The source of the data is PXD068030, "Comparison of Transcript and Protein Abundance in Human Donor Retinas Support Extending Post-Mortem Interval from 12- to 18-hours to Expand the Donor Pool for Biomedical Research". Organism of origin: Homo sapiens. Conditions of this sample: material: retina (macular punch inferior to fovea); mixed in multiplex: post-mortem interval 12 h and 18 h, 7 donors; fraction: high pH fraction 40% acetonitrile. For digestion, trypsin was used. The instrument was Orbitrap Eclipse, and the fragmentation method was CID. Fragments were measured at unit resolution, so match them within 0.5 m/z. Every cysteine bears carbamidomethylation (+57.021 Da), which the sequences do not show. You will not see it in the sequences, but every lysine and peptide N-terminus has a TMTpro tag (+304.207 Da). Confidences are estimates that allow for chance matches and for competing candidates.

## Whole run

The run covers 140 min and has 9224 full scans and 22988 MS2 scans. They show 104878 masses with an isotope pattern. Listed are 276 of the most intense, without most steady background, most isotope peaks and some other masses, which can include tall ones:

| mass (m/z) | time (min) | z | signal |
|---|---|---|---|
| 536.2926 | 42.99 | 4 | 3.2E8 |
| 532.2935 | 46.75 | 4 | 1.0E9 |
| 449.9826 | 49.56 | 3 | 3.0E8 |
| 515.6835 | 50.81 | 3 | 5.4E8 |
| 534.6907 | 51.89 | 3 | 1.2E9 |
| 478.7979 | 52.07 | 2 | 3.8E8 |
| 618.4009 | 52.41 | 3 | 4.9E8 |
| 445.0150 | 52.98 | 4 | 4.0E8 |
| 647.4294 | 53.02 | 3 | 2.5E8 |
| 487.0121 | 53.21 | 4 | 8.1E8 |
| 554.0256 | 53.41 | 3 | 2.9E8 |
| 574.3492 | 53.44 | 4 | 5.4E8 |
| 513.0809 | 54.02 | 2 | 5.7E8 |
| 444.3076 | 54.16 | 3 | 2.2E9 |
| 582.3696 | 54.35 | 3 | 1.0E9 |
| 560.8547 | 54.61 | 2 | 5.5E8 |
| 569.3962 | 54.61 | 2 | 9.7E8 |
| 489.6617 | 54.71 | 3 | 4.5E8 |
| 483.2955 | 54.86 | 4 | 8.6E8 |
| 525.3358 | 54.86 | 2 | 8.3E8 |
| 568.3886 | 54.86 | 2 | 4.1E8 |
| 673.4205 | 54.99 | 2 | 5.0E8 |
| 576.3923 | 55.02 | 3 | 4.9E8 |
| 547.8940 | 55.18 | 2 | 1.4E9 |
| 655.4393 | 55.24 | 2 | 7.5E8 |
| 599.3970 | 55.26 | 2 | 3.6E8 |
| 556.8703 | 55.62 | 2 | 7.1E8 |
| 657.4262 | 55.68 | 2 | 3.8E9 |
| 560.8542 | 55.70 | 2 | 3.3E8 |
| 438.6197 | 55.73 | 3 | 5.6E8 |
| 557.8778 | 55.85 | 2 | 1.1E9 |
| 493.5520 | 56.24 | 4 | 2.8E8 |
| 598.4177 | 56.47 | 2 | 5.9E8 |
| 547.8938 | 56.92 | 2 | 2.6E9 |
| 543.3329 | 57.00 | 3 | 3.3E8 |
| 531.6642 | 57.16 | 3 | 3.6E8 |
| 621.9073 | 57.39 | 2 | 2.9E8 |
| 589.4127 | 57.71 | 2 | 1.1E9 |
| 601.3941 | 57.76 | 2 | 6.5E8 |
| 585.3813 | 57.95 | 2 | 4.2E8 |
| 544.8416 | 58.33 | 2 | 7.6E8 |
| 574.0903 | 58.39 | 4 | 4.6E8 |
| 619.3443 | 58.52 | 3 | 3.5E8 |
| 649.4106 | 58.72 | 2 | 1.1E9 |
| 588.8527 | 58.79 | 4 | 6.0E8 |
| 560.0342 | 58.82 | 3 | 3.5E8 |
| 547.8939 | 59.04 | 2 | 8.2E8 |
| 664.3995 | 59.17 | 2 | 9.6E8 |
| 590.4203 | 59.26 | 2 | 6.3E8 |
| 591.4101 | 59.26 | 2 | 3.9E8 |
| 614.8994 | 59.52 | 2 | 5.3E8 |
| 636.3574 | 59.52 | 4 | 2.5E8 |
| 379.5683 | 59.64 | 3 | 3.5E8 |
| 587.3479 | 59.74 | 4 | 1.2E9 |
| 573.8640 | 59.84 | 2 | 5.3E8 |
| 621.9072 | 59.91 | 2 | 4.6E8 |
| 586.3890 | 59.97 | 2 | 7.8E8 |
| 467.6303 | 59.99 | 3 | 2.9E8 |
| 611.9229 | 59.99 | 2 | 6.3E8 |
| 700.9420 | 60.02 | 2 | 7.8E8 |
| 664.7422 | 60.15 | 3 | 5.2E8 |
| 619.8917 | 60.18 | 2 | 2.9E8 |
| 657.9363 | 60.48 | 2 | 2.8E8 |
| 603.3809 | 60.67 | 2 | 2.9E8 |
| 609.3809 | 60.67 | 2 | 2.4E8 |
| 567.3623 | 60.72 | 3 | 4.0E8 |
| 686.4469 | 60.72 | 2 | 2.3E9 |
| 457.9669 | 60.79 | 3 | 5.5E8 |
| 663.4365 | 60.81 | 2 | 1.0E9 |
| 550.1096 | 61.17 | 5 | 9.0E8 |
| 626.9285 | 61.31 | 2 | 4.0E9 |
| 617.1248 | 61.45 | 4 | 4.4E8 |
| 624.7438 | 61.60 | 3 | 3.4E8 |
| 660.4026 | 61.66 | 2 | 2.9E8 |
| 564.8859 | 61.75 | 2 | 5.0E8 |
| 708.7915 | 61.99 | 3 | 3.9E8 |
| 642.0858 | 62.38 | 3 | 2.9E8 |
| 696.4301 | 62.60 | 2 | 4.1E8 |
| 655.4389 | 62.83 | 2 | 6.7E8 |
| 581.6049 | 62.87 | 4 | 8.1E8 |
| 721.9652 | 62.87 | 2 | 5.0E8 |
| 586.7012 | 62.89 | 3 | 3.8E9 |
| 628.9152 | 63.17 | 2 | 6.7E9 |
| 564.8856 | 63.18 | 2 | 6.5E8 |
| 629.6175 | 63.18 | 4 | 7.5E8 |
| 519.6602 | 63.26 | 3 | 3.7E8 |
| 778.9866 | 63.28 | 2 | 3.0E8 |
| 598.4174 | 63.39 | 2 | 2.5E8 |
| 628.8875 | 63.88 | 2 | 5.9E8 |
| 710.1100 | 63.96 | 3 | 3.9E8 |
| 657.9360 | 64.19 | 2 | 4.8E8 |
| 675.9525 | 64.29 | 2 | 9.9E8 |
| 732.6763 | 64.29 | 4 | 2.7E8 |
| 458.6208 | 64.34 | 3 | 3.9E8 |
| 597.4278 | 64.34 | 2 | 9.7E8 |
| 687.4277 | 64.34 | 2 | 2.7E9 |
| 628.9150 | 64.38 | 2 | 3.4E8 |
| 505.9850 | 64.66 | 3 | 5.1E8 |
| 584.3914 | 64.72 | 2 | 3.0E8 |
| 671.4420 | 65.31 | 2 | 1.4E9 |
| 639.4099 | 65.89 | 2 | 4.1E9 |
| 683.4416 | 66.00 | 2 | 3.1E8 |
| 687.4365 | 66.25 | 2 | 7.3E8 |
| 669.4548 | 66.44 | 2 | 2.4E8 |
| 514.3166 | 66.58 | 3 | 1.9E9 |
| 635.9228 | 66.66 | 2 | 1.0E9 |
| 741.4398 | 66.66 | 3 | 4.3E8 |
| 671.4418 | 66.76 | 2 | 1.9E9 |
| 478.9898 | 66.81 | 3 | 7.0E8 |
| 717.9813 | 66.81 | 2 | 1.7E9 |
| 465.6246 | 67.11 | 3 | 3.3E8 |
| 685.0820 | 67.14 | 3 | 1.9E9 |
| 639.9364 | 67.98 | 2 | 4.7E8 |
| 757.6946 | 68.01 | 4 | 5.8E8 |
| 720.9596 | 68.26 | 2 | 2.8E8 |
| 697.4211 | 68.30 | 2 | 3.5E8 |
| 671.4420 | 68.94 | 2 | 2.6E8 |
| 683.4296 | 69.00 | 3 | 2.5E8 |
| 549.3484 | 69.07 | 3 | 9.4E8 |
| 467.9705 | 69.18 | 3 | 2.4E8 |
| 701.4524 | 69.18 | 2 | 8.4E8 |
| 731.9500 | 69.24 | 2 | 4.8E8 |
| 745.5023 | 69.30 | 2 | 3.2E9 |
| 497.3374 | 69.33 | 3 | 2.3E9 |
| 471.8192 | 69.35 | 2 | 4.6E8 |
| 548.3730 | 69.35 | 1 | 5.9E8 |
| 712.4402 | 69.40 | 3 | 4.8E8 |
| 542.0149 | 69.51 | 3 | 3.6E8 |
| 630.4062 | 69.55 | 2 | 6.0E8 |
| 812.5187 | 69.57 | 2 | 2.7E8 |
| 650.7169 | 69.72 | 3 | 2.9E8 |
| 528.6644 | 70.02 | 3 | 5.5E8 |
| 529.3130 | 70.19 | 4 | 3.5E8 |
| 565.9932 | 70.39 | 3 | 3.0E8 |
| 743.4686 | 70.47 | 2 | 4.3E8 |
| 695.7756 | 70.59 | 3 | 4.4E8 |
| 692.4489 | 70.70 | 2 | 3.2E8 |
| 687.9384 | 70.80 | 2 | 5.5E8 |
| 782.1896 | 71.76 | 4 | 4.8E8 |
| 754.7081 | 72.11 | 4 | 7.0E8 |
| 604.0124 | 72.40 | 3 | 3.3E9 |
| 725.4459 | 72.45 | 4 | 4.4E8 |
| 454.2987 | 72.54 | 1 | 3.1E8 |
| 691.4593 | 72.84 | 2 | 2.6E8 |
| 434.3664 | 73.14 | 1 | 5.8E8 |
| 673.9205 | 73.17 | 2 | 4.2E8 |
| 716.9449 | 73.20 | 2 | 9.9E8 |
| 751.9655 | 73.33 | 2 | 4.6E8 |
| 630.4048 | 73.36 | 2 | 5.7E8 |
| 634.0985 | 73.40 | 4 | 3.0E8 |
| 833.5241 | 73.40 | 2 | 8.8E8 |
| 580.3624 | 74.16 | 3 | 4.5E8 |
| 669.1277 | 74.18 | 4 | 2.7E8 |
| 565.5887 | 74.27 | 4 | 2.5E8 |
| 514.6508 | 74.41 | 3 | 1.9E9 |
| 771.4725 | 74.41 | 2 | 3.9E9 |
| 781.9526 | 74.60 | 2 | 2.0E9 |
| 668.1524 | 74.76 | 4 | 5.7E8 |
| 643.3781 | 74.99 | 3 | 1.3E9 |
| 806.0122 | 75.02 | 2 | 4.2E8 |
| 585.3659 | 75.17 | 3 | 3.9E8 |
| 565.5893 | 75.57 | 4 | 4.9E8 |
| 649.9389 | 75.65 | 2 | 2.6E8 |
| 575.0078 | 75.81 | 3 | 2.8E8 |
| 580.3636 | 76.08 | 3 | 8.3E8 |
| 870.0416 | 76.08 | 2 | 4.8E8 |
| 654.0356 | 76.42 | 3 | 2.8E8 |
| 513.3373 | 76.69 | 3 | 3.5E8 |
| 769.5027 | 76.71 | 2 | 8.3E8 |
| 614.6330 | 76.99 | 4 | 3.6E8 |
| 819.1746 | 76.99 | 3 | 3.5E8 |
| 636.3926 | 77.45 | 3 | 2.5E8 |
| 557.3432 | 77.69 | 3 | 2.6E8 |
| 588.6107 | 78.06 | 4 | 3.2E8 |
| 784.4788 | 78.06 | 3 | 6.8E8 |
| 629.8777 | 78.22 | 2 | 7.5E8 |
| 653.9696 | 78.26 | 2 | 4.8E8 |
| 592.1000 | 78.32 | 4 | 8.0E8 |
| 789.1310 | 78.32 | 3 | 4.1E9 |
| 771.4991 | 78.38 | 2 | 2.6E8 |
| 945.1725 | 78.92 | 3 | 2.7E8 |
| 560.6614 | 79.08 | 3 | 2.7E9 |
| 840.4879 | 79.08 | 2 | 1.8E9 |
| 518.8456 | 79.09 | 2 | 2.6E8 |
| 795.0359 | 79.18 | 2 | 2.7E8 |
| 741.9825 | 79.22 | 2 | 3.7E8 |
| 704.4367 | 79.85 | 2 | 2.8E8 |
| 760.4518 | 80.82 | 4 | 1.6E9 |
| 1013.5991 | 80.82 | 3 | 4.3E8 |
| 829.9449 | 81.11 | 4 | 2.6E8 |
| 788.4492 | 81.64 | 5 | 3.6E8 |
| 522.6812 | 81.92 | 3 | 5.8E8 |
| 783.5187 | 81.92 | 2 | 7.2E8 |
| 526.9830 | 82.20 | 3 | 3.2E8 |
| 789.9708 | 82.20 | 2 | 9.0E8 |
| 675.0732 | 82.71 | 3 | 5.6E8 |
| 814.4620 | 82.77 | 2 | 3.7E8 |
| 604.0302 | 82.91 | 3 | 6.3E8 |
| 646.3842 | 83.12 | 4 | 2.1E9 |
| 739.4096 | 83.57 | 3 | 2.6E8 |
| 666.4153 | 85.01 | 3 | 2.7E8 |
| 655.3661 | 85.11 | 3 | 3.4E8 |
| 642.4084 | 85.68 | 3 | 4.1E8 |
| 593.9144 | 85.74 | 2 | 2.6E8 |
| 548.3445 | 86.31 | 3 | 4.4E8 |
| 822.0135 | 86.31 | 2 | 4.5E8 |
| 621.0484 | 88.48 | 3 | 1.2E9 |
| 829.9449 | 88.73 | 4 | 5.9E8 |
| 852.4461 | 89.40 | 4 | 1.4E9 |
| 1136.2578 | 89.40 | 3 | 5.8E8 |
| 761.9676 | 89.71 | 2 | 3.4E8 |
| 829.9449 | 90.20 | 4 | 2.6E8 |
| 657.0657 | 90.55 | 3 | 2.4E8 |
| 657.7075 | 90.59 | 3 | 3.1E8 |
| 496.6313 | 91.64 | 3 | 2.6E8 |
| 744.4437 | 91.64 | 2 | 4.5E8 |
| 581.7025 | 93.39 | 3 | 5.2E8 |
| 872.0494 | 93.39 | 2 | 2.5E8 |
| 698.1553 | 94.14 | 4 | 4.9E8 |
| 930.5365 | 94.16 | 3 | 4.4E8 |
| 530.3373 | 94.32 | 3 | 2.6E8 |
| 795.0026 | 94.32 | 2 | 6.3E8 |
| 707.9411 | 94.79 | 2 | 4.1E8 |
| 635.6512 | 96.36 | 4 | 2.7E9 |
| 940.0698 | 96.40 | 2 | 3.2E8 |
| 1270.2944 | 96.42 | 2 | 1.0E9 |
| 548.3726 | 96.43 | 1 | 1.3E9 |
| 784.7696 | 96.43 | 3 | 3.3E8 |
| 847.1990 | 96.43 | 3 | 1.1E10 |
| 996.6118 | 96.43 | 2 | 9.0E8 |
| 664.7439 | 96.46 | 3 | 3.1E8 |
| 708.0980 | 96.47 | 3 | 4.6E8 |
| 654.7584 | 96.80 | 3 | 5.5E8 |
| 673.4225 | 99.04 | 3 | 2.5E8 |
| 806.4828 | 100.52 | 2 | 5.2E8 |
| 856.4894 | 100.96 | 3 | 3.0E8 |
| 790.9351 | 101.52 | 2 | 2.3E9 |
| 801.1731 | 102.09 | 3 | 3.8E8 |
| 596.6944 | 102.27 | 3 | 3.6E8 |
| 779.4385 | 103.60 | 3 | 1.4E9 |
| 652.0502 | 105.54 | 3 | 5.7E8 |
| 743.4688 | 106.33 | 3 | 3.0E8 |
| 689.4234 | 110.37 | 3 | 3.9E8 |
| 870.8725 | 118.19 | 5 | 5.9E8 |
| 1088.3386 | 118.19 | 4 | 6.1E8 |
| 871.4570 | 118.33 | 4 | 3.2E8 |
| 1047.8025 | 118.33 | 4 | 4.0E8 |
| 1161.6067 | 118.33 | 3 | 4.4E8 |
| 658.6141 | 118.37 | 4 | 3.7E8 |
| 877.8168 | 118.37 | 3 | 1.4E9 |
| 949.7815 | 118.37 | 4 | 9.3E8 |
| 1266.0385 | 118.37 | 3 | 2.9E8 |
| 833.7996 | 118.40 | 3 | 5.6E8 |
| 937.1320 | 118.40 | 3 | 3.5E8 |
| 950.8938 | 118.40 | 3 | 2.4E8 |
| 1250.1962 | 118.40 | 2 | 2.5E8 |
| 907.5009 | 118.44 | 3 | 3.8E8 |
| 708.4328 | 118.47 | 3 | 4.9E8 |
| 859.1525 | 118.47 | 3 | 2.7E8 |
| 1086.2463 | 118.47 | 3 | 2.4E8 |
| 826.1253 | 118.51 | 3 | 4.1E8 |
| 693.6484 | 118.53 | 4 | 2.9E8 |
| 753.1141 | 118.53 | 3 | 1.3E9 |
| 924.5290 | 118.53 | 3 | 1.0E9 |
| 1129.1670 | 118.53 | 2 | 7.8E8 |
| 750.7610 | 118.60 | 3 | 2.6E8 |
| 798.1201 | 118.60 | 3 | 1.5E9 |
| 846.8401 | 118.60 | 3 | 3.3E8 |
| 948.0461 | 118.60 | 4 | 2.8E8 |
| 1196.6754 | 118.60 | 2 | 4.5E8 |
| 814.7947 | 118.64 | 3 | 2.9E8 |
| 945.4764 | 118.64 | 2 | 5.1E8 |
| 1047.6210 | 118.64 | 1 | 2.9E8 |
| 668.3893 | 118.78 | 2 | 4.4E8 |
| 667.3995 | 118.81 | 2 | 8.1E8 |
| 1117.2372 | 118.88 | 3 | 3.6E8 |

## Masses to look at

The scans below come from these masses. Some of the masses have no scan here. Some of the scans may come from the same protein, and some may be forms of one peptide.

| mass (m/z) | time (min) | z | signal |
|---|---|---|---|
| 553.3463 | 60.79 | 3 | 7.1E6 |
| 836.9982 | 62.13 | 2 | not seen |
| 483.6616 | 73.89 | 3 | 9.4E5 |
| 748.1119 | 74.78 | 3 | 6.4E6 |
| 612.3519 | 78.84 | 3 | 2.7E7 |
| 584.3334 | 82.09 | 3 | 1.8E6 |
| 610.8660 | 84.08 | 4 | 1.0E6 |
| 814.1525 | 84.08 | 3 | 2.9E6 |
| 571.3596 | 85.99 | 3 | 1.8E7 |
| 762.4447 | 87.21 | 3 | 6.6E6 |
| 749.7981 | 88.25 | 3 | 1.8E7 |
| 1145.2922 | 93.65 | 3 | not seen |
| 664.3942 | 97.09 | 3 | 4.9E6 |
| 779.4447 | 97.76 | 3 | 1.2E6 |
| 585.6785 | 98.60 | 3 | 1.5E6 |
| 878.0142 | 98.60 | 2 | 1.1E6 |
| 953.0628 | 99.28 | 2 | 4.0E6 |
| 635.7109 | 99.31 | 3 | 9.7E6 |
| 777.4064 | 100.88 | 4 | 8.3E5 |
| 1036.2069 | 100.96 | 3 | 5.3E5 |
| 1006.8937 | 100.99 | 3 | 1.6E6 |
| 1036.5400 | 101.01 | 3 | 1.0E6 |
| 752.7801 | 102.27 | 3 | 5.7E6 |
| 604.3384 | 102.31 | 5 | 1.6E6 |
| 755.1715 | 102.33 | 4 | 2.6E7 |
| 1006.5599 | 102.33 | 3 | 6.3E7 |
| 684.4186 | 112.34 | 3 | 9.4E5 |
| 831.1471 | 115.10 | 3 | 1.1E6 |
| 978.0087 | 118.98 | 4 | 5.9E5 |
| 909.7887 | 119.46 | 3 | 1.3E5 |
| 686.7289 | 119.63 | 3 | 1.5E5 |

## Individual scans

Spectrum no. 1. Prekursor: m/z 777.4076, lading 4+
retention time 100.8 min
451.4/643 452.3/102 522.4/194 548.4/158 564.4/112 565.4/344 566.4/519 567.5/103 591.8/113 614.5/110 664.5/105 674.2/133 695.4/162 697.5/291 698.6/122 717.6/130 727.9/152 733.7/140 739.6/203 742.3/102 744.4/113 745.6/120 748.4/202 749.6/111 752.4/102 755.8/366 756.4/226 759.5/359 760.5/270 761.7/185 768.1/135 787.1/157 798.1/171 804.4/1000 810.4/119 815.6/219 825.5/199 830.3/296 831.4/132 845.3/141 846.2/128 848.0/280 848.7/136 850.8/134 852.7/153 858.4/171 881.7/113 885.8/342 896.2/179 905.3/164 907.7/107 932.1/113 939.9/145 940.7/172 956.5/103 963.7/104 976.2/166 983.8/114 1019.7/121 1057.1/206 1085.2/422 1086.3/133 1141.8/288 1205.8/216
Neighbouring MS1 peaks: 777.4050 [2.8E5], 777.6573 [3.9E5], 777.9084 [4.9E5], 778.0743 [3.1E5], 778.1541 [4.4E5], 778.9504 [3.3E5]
Matches:
1. YEQACILYNLGALHSMLGAMDK [0.99]
Interpreted peaks: y1 (451.4), y2 (566.4), b16^2+ (1085.2), y3 (697.5), b17^2+ (1141.8), b11^2+ or y13-H2O^2+ (815.6), b19^2+ (1205.8), y11^2+ (739.6), y5 (825.5), b14^2+ (976.2), y2-H2O (548.4), y12^2+ (768.1), y3 iso1 (698.6), b15^2+ or y16^2+ (1019.7), y14^2+ (881.7), b13^2+ (907.7), y2 iso1 (567.5), b5 (956.5), y1 iso1 (452.3)

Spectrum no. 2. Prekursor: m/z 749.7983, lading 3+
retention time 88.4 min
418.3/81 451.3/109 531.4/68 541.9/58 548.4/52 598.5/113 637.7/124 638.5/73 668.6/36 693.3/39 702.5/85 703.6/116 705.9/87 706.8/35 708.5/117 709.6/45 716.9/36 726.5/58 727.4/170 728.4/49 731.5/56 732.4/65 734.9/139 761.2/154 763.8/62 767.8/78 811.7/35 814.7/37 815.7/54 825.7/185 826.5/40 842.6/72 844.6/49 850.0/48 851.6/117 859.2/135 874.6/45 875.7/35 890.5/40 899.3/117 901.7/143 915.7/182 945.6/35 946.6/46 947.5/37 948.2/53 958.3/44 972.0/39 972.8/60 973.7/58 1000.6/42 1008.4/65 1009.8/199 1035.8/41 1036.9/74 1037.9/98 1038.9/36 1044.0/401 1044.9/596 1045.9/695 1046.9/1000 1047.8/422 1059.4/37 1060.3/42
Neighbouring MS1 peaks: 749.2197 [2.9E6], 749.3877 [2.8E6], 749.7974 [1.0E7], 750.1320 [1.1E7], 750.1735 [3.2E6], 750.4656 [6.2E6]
Matches:
1. LLSLLEKDEFK [0.99]
Interpreted peaks: b9^2+ (825.7), y10^2+ (915.7), y3 (727.4), b8^2+ (761.2), y9^2+ (859.2), y5^2+ (637.7), b10^2+ (899.3), b7^2+ (703.6), y2 (598.5), y1 (451.3), y6^2+ (702.5), b1 (418.3), y4 (842.6), b2 (531.4), b4 (731.5), y8^2+ (815.7), b5 (844.6), y3 iso1 (728.4)

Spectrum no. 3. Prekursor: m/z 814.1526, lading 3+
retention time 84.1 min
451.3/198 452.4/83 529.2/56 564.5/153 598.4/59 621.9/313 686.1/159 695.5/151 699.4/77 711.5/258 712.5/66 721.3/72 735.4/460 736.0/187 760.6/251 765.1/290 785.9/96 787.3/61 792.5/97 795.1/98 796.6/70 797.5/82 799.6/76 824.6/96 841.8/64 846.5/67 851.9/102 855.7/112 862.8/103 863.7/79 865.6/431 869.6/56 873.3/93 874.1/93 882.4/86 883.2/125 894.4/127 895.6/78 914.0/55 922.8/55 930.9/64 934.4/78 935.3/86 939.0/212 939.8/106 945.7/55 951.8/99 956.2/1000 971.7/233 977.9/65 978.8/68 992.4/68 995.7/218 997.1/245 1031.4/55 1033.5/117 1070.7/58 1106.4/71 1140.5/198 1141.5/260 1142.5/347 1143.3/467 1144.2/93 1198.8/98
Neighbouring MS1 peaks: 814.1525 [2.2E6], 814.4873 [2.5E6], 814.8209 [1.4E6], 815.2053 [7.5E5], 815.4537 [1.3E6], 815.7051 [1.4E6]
Matches:
1. FQDKDQVFIFLK [0.99]
Interpreted peaks: b7^2+ (735.4), b9^2+ (865.6), b5^2+ (621.9), y3 (711.5), y5 (971.7), b10^2+ (939.0), y1 (451.3), b6^2+ (686.1), y2 (564.5), b3 (695.5), y7 (1198.8), y4 (824.6), y1 iso1 (452.4), y3 iso1 (712.5), y6 (1070.7)

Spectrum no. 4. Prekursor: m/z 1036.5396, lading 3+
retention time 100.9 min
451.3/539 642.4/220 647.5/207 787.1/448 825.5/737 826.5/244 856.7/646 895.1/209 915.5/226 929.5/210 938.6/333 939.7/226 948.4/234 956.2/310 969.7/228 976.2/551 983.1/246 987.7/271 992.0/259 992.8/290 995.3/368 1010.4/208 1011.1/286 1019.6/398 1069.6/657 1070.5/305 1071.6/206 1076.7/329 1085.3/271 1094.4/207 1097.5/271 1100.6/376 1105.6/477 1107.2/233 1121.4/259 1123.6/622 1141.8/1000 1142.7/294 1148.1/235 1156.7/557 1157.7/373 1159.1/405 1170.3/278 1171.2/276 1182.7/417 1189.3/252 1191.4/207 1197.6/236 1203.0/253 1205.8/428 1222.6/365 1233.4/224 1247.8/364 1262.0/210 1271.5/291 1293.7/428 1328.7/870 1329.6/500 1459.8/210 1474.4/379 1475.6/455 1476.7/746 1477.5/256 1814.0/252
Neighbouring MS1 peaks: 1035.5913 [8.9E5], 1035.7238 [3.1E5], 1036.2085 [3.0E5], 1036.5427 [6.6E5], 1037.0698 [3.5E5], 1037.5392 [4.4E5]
Matches:
1. YEQACILYNLGALHSMLGAMDK isolated at M+1 [0.99]
Interpreted peaks: b17^2+ (1141.8), b21^2+ (1328.7), y5 (825.5), y7 or b6 (1069.6), y8 (1156.7), b14^2+ (976.2), y1 (451.3), b19^2+ (1205.8), y9 (1293.7), b7 (1182.7), y16^2+ or b15^2+ (1019.6), y8 iso1 (1157.7), y6 (938.6), b20^2+ (1271.5), b18^2+ (1170.3), b16^2+ (1085.3), b13 (1814.0), y5 iso1 (826.5), y6 iso1 (939.7), y15^3+ (642.4), b9 (1459.8), y9^2+ (647.5)

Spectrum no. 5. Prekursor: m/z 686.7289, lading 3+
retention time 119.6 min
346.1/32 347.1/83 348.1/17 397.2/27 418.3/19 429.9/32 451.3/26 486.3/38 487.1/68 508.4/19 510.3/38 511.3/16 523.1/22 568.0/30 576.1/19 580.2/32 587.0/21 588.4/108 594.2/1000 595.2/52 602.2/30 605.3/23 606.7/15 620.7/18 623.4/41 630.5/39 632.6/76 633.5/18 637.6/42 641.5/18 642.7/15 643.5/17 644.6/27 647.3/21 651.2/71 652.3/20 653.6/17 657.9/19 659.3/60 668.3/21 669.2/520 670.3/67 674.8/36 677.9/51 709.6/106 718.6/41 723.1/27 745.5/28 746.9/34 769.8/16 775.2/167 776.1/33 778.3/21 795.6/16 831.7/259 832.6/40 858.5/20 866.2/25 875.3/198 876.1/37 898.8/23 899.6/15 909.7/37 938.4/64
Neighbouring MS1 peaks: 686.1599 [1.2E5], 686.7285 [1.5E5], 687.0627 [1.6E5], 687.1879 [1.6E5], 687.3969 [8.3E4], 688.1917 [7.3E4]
Matches:
1. DLVILLYETALLSSGF [0.90]
Interpreted peaks: b12^2+ (831.7), b13^2+ (875.3), b11^2+ (775.2), b10-H2O^2+ (709.6), y6 (623.4), y5 (510.3), b4 (745.5), y4 (397.2), y6-H2O (605.3), b5 (858.5), y5 iso1 (511.3)

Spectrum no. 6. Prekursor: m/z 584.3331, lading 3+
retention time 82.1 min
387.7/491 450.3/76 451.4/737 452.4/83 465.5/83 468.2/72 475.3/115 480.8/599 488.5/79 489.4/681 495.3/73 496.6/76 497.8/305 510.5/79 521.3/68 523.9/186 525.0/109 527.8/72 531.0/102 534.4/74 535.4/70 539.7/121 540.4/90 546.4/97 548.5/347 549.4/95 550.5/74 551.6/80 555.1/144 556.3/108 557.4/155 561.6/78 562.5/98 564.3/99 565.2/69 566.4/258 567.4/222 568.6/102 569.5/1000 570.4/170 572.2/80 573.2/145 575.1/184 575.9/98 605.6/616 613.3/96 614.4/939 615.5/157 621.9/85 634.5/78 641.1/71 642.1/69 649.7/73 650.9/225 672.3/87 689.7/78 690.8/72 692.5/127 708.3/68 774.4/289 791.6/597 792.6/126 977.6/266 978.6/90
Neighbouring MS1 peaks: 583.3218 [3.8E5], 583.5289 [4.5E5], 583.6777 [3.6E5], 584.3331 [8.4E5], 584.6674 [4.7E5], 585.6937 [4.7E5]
Matches:
1. YLPLWCYK [0.98]
Interpreted peaks: b6^2+ (569.5), y2 (614.4), y1 (451.4), b5^2+ (489.4), y4^2+ (480.8), b4 (791.6), y3 (774.4), b5 (977.6), b7^2+ (650.9), y2 iso1 (615.5), b4 iso1 (792.6), b5 iso1 (978.6), y1 iso1 (452.4), b1 (468.2)

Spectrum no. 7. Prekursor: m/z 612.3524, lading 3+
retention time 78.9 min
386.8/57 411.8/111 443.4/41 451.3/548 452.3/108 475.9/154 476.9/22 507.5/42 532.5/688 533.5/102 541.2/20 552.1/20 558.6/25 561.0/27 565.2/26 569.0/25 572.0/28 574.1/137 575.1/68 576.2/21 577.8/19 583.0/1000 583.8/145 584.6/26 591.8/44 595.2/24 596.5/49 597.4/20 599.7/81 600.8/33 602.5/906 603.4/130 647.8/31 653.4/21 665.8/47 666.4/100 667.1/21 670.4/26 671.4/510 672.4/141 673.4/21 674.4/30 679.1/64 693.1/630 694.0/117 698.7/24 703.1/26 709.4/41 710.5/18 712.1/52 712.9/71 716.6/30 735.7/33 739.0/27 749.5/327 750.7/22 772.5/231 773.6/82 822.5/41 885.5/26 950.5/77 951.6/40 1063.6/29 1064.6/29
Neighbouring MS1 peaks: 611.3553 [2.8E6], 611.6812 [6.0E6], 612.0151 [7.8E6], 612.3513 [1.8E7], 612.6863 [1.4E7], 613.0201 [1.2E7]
Matches:
1. MCLLQITGYK [0.99]
Interpreted peaks: b7^2+ (583.0), b8-H2O^2+ (602.5), b6^2+ (532.5), b9^2+ (693.1), y1 (451.3), y3 (671.4), y4 (772.5), b5^2+ (475.9), y3 iso1 (672.4), b7-H2O^2+ (574.1), b4^2+ (411.8), y1 iso1 (452.3), y4 iso1 (773.6), b5 (950.5), y6^2+ (507.5), y5^2+ (443.4), b4 (822.5), b3 (709.4), b5 iso1 (951.6), b6 (1063.6), y5 (885.5), y3-H2O (653.4), b3 iso1 (710.5)

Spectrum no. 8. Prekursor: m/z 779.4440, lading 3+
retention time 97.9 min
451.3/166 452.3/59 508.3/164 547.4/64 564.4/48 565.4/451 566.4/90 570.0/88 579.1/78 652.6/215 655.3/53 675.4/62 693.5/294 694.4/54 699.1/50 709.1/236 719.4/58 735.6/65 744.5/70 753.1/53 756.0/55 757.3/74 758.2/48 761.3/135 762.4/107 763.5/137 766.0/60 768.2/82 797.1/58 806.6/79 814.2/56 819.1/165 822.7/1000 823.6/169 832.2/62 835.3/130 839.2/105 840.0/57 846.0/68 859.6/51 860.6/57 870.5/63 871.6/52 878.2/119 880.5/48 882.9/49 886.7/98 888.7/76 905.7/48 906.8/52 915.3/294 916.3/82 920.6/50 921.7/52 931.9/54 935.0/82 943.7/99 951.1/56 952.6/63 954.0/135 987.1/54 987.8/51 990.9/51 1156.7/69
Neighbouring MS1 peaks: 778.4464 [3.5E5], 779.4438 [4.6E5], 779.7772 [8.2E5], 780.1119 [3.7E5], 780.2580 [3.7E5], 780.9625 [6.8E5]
Matches:
1. IEPFTTYFLNLQGGK [0.99]
Interpreted peaks: b11^2+ (822.7), y3 (565.4), b13^2+ (915.3), y4 (693.5), b9^2+ (709.1), b8^2+ (652.6), y1 (451.3), y2 (508.3), a4 (763.5), b14^2+ (943.7), b12^2+ or y13-H2O^2+ (886.7), y3 iso1 (566.4), b7-H2O^2+ (570.0), y5 (806.6), b7 (1156.7), b10^2+ (766.0), y1 iso1 (452.3), y4 iso1 (694.4), y6 (920.6)

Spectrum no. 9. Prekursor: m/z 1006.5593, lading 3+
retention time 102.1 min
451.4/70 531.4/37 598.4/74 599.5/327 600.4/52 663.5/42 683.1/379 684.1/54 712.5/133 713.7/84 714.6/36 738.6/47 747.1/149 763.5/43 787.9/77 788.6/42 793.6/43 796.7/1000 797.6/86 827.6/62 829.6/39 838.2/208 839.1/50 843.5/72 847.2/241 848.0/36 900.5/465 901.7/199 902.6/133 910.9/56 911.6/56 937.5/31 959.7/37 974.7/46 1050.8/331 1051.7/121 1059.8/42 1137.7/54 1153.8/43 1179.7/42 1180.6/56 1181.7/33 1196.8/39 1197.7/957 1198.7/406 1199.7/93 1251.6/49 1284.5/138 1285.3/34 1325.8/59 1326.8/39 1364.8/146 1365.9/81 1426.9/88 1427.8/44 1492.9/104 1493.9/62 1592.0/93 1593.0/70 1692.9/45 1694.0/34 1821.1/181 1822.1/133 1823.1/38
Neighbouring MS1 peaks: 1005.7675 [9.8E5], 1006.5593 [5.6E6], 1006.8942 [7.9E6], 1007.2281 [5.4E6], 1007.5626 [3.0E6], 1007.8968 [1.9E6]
Matches:
1. LLDFGSLSNLQVTQPTVGMNFK [0.99]
Interpreted peaks: b12^2+ (796.7), y8 (1197.7), y5 (900.5), y8 iso1 (1198.7), b10^2+ (683.1), b17-H2O^2+ or b7 (1050.8), y8^2+ (599.5), b13^2+ (847.2), b13-H2O^2+ (838.2), y5 iso1 (901.7), b14 (1821.1), b11^2+ (747.1), b10 (1364.8), b21^2+ (1284.5), y3 (712.5), b14 iso1 (1822.1), b11 (1492.9), b12 (1592.0), y10 (1426.9), b10 iso1 (1365.9), y2 (598.4), y4 (843.5), y1 (451.4), b12 iso1 (1593.0), y12^2+ (827.6), b11 iso1 (1493.9), y9 (1325.8), y8-NH3 (1180.6), b8 (1137.7), b9 (1251.6), b13 (1692.9), y10 iso1 (1427.8), b19^2+ (1153.8), b4 (793.6), y11^2+ (763.5), y8-H2O (1179.7), b17^2+ (1059.8), y9^2+ (663.5), y9 iso1 (1326.8), b15^2+ (959.7), b2 (531.4), b13 iso1 (1694.0), y8-NH3 iso1 (1181.7), b6 (937.5)

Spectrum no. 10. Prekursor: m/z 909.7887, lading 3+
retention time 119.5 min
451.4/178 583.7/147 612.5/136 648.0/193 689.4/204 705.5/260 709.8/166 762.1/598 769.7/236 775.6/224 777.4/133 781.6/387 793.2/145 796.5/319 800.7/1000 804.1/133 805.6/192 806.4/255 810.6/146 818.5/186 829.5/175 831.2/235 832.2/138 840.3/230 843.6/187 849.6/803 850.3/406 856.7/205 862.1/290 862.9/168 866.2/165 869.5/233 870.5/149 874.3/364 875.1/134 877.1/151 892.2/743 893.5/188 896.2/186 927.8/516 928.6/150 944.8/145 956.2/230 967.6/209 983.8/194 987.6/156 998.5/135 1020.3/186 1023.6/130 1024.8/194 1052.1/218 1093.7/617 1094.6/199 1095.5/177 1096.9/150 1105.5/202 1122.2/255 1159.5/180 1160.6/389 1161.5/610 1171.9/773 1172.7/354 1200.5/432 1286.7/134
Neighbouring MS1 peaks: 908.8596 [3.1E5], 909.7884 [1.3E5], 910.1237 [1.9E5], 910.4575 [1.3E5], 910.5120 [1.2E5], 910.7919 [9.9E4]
Matches:
1. AFMEALQAGADISMIGQFGVGFY [0.60]
Interpreted peaks: b20^2+ (1171.9), b18^2+ (1093.7), b12^2+ (762.1), b15^2+ (927.8), b21^2+ (1200.5), y8 (874.3), b13-H2O^2+ (796.5), b14-H2O^2+ (862.1), b11^2+ (705.5), b19^2+ (1122.2), b16^2+ (956.2), b6 (967.6), y6 (689.4), b13^2+ (805.6), b17^2+ (1020.3), y9 (987.6), y8 iso1 (875.1)

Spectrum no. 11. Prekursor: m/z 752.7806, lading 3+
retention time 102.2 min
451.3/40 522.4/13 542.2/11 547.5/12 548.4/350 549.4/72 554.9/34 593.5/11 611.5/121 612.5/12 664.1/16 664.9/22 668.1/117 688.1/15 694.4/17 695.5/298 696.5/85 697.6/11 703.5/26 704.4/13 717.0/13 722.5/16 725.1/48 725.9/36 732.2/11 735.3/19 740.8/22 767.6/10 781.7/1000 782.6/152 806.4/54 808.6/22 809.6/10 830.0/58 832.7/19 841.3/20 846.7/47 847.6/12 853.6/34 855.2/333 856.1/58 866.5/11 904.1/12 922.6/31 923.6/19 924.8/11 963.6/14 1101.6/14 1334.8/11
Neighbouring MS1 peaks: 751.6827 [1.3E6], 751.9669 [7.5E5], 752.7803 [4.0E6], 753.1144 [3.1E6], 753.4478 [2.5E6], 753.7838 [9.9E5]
Matches:
1. DLAVYNQLLNIFPK [0.99]
Interpreted peaks: b11^2+ (781.7), y2 (548.4), b12^2+ (855.2), y3 (695.5), b8^2+ (611.5), b9^2+ (668.1), y3 iso1 (696.5), y2 iso1 (549.4), b10^2+ (725.1), y1 (451.3), y12-H2O^2+ (853.6), b7^2+ (554.9), y5 (922.6), b4 (703.5), y4 (808.6), y5 iso1 (923.6), b4 iso1 (704.4), b9 (1334.8), y4 iso1 (809.6)

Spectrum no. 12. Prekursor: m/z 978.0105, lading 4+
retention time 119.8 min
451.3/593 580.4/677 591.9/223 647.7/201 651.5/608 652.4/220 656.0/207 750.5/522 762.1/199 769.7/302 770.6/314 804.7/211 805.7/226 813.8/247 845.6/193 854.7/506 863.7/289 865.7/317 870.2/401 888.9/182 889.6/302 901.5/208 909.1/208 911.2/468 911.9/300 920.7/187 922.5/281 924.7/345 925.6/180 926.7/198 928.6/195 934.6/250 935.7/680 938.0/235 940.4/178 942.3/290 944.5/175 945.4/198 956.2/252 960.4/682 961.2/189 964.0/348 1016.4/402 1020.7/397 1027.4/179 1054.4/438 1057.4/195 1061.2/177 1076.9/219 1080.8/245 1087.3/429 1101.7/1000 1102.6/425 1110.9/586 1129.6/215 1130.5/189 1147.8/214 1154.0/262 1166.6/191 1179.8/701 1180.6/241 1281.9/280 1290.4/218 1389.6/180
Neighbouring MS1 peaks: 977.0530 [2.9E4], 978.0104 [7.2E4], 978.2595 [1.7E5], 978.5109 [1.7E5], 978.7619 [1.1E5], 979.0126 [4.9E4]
Matches:
1. AFM[Oxidation]EALQAGADISMIGQFGVGFYSAYLVAEK [0.65]
2. AFMEALQAGADISM[Oxidation]IGQFGVGFYSAYLVAEK [0.20]
Interpreted peaks (top candidate): b18^2+ (1101.7), b20^2+ (1179.8), b15^2+ (935.7), y2 (580.4), y3 (651.5), y1 (451.3), y4 (750.5), y13^2+ (854.7), y16^2+ (1020.7), b16^2+ (964.0), y5 (863.7), b22^2+ (1281.9), y3 iso1 (652.4), b15-H2O^2+ (926.7), y5-H2O (845.6), y8-H2O (1166.6)

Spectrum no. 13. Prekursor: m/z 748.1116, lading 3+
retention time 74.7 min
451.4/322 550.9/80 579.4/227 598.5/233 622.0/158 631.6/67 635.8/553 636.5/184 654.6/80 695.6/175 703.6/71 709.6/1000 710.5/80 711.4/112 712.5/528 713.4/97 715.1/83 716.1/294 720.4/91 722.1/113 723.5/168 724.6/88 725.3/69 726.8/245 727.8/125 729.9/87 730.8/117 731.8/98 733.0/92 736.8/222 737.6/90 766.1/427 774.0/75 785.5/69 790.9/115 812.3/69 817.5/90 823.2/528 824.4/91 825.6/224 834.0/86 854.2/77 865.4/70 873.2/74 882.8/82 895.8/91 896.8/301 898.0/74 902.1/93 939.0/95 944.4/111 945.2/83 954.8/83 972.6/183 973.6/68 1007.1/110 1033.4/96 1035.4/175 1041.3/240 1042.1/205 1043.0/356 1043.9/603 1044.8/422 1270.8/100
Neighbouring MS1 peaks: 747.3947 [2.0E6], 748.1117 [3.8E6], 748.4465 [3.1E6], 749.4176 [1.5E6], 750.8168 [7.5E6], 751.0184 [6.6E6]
Matches:
1. LRPETAQGIFLNFK [0.99]
Interpreted peaks: b10^2+ (709.6), y8^2+ or b9^2+ (635.8), y3 (712.5), b12^2+ (823.2), b11^2+ (766.1), y1 (451.4), b13^2+ (896.8), y2 (598.5), b8^2+ (579.4), y4 (825.6), y5 or b6 (972.6), y10^2+ (722.1), y8 or b9 (1270.8), y3 iso1 (713.4), b7^2+ (550.9)

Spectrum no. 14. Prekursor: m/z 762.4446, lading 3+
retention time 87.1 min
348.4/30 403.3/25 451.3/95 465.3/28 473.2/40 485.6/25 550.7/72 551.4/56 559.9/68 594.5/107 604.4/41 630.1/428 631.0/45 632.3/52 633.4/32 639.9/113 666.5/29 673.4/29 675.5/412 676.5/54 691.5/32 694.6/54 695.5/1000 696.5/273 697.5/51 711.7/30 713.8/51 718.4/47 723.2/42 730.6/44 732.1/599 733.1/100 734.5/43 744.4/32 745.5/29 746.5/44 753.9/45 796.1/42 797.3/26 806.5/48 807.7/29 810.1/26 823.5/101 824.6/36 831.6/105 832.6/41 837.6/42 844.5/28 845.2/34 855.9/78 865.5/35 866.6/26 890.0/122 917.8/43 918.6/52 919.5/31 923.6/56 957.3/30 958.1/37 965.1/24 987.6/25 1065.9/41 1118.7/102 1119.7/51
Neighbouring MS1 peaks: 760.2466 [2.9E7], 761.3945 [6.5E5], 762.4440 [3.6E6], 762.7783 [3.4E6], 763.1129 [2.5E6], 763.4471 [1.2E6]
Matches:
1. TVVNISSLCALQPFK [0.99]
Interpreted peaks: y3 (695.5), b11^2+ (732.1), b10^2+ (675.5), y3 iso1 (696.5), b9^2+ (639.9), b5 (831.6), b8 (1118.7), y4 (823.5), y1 (451.3), b8 iso1 (1119.7), y4-NH3 (806.5), b4 (718.4), b5 iso1 (832.6), b3 (604.4), y4 iso1 (824.6), b13^2+ (844.5), b7-H2O (987.6)

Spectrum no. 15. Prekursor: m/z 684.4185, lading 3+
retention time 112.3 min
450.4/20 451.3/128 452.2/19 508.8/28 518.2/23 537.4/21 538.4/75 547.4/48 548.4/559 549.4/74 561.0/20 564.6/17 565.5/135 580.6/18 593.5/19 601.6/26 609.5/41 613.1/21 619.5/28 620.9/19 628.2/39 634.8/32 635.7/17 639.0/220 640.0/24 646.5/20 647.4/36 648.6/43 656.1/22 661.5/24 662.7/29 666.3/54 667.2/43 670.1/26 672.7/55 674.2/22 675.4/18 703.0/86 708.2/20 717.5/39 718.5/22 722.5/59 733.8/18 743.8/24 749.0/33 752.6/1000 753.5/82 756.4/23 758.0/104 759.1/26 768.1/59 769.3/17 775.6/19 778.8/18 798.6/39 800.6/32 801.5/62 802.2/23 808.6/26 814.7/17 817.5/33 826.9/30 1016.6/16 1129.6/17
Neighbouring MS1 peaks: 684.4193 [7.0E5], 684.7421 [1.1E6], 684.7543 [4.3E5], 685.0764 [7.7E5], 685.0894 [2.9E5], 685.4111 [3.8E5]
Matches:
1. ALLDIADLFQVPK [0.99]
Interpreted peaks: b11^2+ (752.6), y2 (548.4), b9^2+ (639.0), b8^2+ (565.5), y1 (451.3), b10^2+ (703.0), y2 iso1 (549.4), b4 (717.5), y3 (647.4), b4 iso1 (718.5), y1 iso1 (452.2), b7 (1016.6)

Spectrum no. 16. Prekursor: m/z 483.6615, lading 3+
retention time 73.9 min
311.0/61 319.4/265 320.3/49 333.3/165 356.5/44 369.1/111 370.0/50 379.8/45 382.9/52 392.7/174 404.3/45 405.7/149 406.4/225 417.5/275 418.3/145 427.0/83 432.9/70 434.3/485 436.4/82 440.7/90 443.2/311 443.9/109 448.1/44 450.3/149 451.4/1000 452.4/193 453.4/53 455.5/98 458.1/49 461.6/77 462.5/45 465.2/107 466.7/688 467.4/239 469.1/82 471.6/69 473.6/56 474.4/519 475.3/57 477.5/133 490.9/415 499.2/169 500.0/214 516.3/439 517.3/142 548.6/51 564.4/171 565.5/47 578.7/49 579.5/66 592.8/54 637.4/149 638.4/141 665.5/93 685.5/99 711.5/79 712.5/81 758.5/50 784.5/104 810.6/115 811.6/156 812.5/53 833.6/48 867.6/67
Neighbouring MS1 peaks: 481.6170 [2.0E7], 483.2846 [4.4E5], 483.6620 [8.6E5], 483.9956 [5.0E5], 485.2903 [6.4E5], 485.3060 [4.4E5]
Matches:
1. IPGLVTLK [0.99]
Interpreted peaks: y1 (451.4), b6-H2O^2+ or y1-NH3 (434.3), y7^2+ (516.3), b7-H2O^2+ (490.9), b6^2+ (443.2), b7^2+ (500.0), y1 iso1 (452.4), b5^2+ (392.7), y2 (564.4), y3^2+ (333.3), b5 (784.5), b4 (685.5), y3 (665.5), y4^2+ (382.9), y2 iso1 (565.5)

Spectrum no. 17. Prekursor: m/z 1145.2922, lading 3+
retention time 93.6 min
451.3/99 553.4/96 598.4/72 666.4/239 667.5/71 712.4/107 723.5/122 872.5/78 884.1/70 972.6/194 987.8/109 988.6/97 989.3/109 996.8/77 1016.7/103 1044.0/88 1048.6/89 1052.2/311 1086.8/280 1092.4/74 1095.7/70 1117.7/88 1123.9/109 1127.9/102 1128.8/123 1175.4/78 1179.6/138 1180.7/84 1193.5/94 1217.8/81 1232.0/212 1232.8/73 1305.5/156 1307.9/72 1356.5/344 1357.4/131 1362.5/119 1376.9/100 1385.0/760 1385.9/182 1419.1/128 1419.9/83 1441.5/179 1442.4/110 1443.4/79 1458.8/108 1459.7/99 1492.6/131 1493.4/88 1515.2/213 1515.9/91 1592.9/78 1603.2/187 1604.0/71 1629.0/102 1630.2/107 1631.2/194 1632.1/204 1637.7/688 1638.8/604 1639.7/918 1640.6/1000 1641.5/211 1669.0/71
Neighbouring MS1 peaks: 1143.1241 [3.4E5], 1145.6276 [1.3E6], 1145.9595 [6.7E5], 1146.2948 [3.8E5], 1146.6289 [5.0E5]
Compared with scan 13, this peptide measures about 1191.54 Da heavier. The peaks in common include scan 13's y1, y2 and y3. Shifted by that mass, divided by the ion's charge: that scan's b8^2+ to 1175.4 (b20^2+ here), b10^2+ to 1305.5 (b22^2+ here), b12^2+ to 1419.1 (b24^2+ here), b13^2+ to 1492.6 (b25^2+ here).
Matches:
1. TFIGPGGNMPGYLRPETAQGIFLNFK [0.99]
Interpreted peaks: y23^2+ (1385.0), y22^2+ (1356.5), b3 (666.4), y25^2+ (1515.2), b21^2+ (1232.0), y5 (972.6), y24^2+ (1441.5), b22^2+ (1305.5), b9 (1179.6), b25^2+ (1492.6), b24^2+ (1419.1), b4 (723.5), y3 (712.4), y1 (451.3), b2 (553.4), y18^2+ (1193.5), b8 (1048.6), b9 iso1 (1180.7), y21^3+ (872.5), b13-NH3 (1592.9), b20^2+ (1175.4), b16^2+ (996.8), y2 (598.4), y21^2+ (1307.9), b3 iso1 (667.5), y12 (1669.0)

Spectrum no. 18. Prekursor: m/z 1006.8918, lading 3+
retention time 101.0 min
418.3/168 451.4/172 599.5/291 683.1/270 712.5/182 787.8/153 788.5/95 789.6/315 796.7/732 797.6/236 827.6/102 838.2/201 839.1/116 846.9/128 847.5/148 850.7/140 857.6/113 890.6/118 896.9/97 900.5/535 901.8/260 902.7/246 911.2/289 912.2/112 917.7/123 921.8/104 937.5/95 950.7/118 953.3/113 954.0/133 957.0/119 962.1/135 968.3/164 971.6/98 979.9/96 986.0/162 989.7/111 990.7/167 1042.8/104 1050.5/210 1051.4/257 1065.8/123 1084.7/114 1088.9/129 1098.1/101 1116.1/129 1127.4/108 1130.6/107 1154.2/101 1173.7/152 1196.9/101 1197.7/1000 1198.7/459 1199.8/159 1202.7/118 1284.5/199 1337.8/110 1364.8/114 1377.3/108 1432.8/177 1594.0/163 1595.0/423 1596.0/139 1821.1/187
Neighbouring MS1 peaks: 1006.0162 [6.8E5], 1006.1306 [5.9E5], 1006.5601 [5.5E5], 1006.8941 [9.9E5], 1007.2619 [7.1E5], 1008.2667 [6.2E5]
Matches:
1. LLDFGSLSNLQVTQPTVGMNFK isolated at M+1 [0.75]
Interpreted peaks: y8 (1197.7), b12^2+ (796.7), y5 (900.5), y8 iso1 (1198.7), y8^2+ (599.5), b14^2+ (911.2), b10^2+ (683.1), b7 or b17-H2O^2+ (1050.5), b13-H2O^2+ (838.2), b21^2+ (1284.5), b14 (1821.1), y3 (712.5), y1 (451.4), b1 (418.3), b5 (850.7), b15-H2O^2+ (950.7), b10 (1364.8), y17^2+ (1084.7), y12^2+ (827.6), b6 (937.5)

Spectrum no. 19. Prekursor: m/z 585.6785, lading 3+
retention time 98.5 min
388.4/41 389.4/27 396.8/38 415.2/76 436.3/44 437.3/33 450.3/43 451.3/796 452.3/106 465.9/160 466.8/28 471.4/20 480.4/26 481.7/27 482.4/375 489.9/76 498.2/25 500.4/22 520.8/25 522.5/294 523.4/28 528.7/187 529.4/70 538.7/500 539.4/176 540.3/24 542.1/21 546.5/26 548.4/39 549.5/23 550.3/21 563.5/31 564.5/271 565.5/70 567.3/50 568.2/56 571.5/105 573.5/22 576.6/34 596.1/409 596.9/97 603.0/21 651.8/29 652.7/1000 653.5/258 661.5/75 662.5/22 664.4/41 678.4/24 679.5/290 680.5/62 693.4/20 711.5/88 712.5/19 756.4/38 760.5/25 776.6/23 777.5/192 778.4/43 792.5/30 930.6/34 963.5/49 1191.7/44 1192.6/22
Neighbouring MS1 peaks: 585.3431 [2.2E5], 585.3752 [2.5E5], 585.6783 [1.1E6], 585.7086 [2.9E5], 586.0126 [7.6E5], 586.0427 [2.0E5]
Matches:
1. MPMIWLDLK [0.99]
Interpreted peaks: b8^2+ (652.7), y1 (451.3), b6^2+ (538.7), b7^2+ (596.1), b5^2+ (482.4), y3 (679.5), y2 (564.5), b4 (777.5), y1 iso1 (452.3), y5^2+ (489.9), y3-H2O (661.5), y2 iso1 (565.5), y3 iso1 (680.5), b5 (963.5), b7 (1191.7), b1 (436.3), b4 iso1 (778.4), b3 (664.4), y4^2+ (396.8), y4 (792.5), b7 iso1 (1192.6)

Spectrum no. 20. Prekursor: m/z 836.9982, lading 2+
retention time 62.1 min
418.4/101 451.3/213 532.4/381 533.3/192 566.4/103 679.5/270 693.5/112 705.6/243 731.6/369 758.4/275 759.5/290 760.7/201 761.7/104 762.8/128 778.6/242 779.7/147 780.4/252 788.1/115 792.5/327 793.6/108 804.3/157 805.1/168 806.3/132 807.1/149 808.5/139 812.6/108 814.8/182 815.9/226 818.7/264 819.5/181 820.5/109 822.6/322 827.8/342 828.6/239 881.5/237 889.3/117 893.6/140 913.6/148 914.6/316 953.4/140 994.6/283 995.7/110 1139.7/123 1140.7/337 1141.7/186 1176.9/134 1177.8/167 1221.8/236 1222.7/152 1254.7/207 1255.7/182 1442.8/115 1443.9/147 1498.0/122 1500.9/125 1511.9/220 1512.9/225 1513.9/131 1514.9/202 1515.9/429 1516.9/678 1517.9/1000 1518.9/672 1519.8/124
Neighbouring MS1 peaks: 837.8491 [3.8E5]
Matches:
1. FNILTSNQK [0.99]
Interpreted peaks: p-H2O^2+ (827.8), b4 (792.5), y6 (994.6), b3 (679.5), y4 (780.4), y5 (881.5), y8 (1221.8), y1 (451.3), b5 (893.6), y3 (693.5), y6 iso1 (995.7), b4 iso1 (793.6), b2 (566.4)

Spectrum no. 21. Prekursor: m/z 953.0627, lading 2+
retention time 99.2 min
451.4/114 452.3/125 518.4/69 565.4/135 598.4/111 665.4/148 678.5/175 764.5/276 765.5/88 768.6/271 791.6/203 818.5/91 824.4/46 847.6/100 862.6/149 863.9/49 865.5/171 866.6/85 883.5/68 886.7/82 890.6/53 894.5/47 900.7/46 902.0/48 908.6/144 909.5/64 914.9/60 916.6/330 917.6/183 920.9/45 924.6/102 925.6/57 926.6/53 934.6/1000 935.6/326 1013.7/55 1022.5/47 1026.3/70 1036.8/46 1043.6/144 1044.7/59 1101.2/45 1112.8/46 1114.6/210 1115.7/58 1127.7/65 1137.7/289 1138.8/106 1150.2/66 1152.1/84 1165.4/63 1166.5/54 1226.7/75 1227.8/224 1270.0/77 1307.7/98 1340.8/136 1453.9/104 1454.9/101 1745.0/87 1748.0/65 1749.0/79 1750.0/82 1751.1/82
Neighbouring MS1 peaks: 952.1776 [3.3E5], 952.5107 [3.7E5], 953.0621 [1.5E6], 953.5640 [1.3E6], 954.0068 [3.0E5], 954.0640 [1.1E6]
Matches:
1. FILLACDGLFK [0.99]
Interpreted peaks: b7 (1137.7), y4 (768.6), y8 (1227.8), y7 (1114.6), b4 (791.6), b3 (678.5), y5-H2O (865.5), b5 (862.6), y6 (1043.6), y9 (1340.8), b2 (565.4), b1 (452.3), y1 (451.4), y2 (598.4), b7 iso1 (1138.8), y10 (1453.9), b10 (1454.9), b9 (1307.7), y5 (883.5), y6 iso1 (1044.7), y7 iso1 (1115.7), b6 (1022.5)

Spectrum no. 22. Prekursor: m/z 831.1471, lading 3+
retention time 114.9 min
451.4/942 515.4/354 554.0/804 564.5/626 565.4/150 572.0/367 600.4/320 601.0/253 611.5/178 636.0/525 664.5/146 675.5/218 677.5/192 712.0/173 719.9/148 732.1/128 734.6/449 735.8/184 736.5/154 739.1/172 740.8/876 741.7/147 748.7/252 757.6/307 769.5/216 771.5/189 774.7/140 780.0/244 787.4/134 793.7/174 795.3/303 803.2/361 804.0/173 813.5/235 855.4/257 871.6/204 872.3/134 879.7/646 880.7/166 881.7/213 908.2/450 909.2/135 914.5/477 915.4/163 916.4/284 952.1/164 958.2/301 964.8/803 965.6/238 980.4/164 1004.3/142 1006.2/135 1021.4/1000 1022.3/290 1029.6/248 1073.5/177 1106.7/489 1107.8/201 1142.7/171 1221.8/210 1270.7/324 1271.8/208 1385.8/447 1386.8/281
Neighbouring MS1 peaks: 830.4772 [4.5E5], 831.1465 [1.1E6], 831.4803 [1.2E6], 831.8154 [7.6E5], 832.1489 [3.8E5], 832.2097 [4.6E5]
Matches:
1. GPFYFILGADPQFGLIK [0.99]
Interpreted peaks: b16^2+ (1021.4), y1 (451.4), y7^2+ (554.0), b15^2+ (964.8), b13^2+ (879.7), y2 (564.5), b9^2+ (636.0), y7 (1106.7), b14^2+ (908.2), y4 (734.6), b10 (1385.8), b9 (1270.7), b8^2+ (600.4), b5 (916.4), b10 iso1 (1386.8), b6 (1029.6), y10^2+ (675.5), b4 (769.5), y5 (881.7), y8 (1221.8), b9 iso1 (1271.8), y7 iso1 (1107.8), y3 (677.5), y4 iso1 (735.8), y8^2+ (611.5), b7 (1142.7), y2 iso1 (565.4), y11^2+ (732.1)

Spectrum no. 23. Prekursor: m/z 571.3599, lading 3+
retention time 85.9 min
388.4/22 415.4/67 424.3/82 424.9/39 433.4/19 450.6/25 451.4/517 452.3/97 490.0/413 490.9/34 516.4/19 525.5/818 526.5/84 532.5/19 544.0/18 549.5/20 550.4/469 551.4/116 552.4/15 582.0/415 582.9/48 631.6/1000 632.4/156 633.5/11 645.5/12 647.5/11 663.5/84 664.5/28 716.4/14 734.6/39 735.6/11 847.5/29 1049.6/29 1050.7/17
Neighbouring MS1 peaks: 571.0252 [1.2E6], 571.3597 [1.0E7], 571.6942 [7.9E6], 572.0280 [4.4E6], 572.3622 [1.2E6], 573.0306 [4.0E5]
Matches:
1. AIRADFALVK [0.95]
Interpreted peaks: b9^2+ (631.6), b7^2+ (525.5), y1 (451.4), y2 (550.4), b8^2+ (582.0), b6^2+ (490.0), y2 iso1 (551.4), y1 iso1 (452.3), y3 (663.5), y4 (734.6), b7 (1049.6), y3 iso1 (664.5), b7 iso1 (1050.7), y4 iso1 (735.6)

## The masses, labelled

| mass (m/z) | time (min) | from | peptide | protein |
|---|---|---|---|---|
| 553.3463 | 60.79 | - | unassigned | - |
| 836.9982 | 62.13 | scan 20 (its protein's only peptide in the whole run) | FNILTSNQK | STAT2 (rests on one peptide) |
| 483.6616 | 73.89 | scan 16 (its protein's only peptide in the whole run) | IPGLVTLK | TASOR (rests on one peptide) |
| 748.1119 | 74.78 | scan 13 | LRPETAQGIFLNFK | GARS1 |
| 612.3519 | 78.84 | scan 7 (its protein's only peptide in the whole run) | MCLLQITGYK | ELMOD2 (rests on one peptide) |
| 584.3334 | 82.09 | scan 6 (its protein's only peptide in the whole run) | YLPLWCYK | ABHD13 (rests on one peptide) |
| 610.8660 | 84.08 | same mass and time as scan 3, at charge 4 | FQDKDQVFIFLK | GTF3C1 |
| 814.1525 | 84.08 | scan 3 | FQDKDQVFIFLK | GTF3C1 |
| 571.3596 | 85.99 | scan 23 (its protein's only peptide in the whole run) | AIRADFALVK | OXCT2 (rests on one peptide) |
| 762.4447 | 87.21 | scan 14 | TVVNISSLCALQPFK | SPR |
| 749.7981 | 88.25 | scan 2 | LLSLLEKDEFK | SPR |
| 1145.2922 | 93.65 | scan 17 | TFIGPGGNMPGYLRPETAQGIFLNFK | GARS1 |
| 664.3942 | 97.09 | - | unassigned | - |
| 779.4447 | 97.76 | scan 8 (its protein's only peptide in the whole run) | IEPFTTYFLNLQGGK | LRBA (rests on one peptide) |
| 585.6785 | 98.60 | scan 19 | MPMIWLDLK | PTPN23 |
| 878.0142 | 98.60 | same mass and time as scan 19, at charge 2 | MPMIWLDLK | PTPN23 |
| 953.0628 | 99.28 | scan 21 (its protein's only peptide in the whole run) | FILLACDGLFK | ILKAP (rests on one peptide) |
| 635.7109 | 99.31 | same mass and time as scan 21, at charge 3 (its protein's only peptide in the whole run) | FILLACDGLFK | ILKAP (rests on one peptide) |
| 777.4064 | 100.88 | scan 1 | YEQACILYNLGALHSMLGAMDK | PTPN23 |
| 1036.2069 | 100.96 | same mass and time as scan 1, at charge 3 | YEQACILYNLGALHSMLGAMDK | PTPN23 |
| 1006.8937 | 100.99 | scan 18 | LLDFGSLSNLQVTQPTVGMNFK isolated at M+1 (uncertain) | RPS17, if the peptide is right |
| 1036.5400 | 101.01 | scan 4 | YEQACILYNLGALHSMLGAMDK isolated at M+1 | PTPN23 |
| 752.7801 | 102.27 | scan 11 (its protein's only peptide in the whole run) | DLAVYNQLLNIFPK | ECSIT (rests on one peptide) |
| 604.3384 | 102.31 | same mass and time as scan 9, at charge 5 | LLDFGSLSNLQVTQPTVGMNFK | RPS17 |
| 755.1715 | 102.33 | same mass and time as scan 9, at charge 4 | LLDFGSLSNLQVTQPTVGMNFK | RPS17 |
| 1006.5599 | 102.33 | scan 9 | LLDFGSLSNLQVTQPTVGMNFK | RPS17 |
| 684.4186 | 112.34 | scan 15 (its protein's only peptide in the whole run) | ALLDIADLFQVPK | CPT1B (rests on one peptide) |
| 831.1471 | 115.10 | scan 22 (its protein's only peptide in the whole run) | GPFYFILGADPQFGLIK | CPPED1 (rests on one peptide) |
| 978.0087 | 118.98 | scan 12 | AFM[Oxidation]EALQAGADISMIGQFGVGFYSAYLVAEK (site uncertain) | HSP90AA1 (or a close relative) |
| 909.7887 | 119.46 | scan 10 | AFMEALQAGADISMIGQFGVGFY (uncertain) | HSP90AA1 (or a close relative), if the peptide is right |
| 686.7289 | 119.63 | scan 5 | DLVILLYETALLSSGF | HSP90AA1 |

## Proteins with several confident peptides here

- Scans 1, 4 and 19: 2 peptides of Tyrosine-protein phosphatase non-receptor type 23 (PTPN23, Q9H3S7). These scans cover residues 7-15 and 112-133 of its 1636 residues.
- Scans 2 and 14: 2 peptides of Sepiapterin reductase (SPR, P35270). These scans cover residues 151-165 and 241-251 of its 261 residues.
- Scans 5 and 12: 2 peptides of Heat shock protein HSP 90-alpha (HSP90AA1, P07900). These scans cover residues 117-147 and 661-676 of its 732 residues. 1 of the peptides could also come from a close relative. Scan 10 may belong here too.
- Scans 13 and 17: 2 peptides of Glycine--tRNA ligase (GARS1, P41250). These scans cover residues 284-309 of its 739 residues.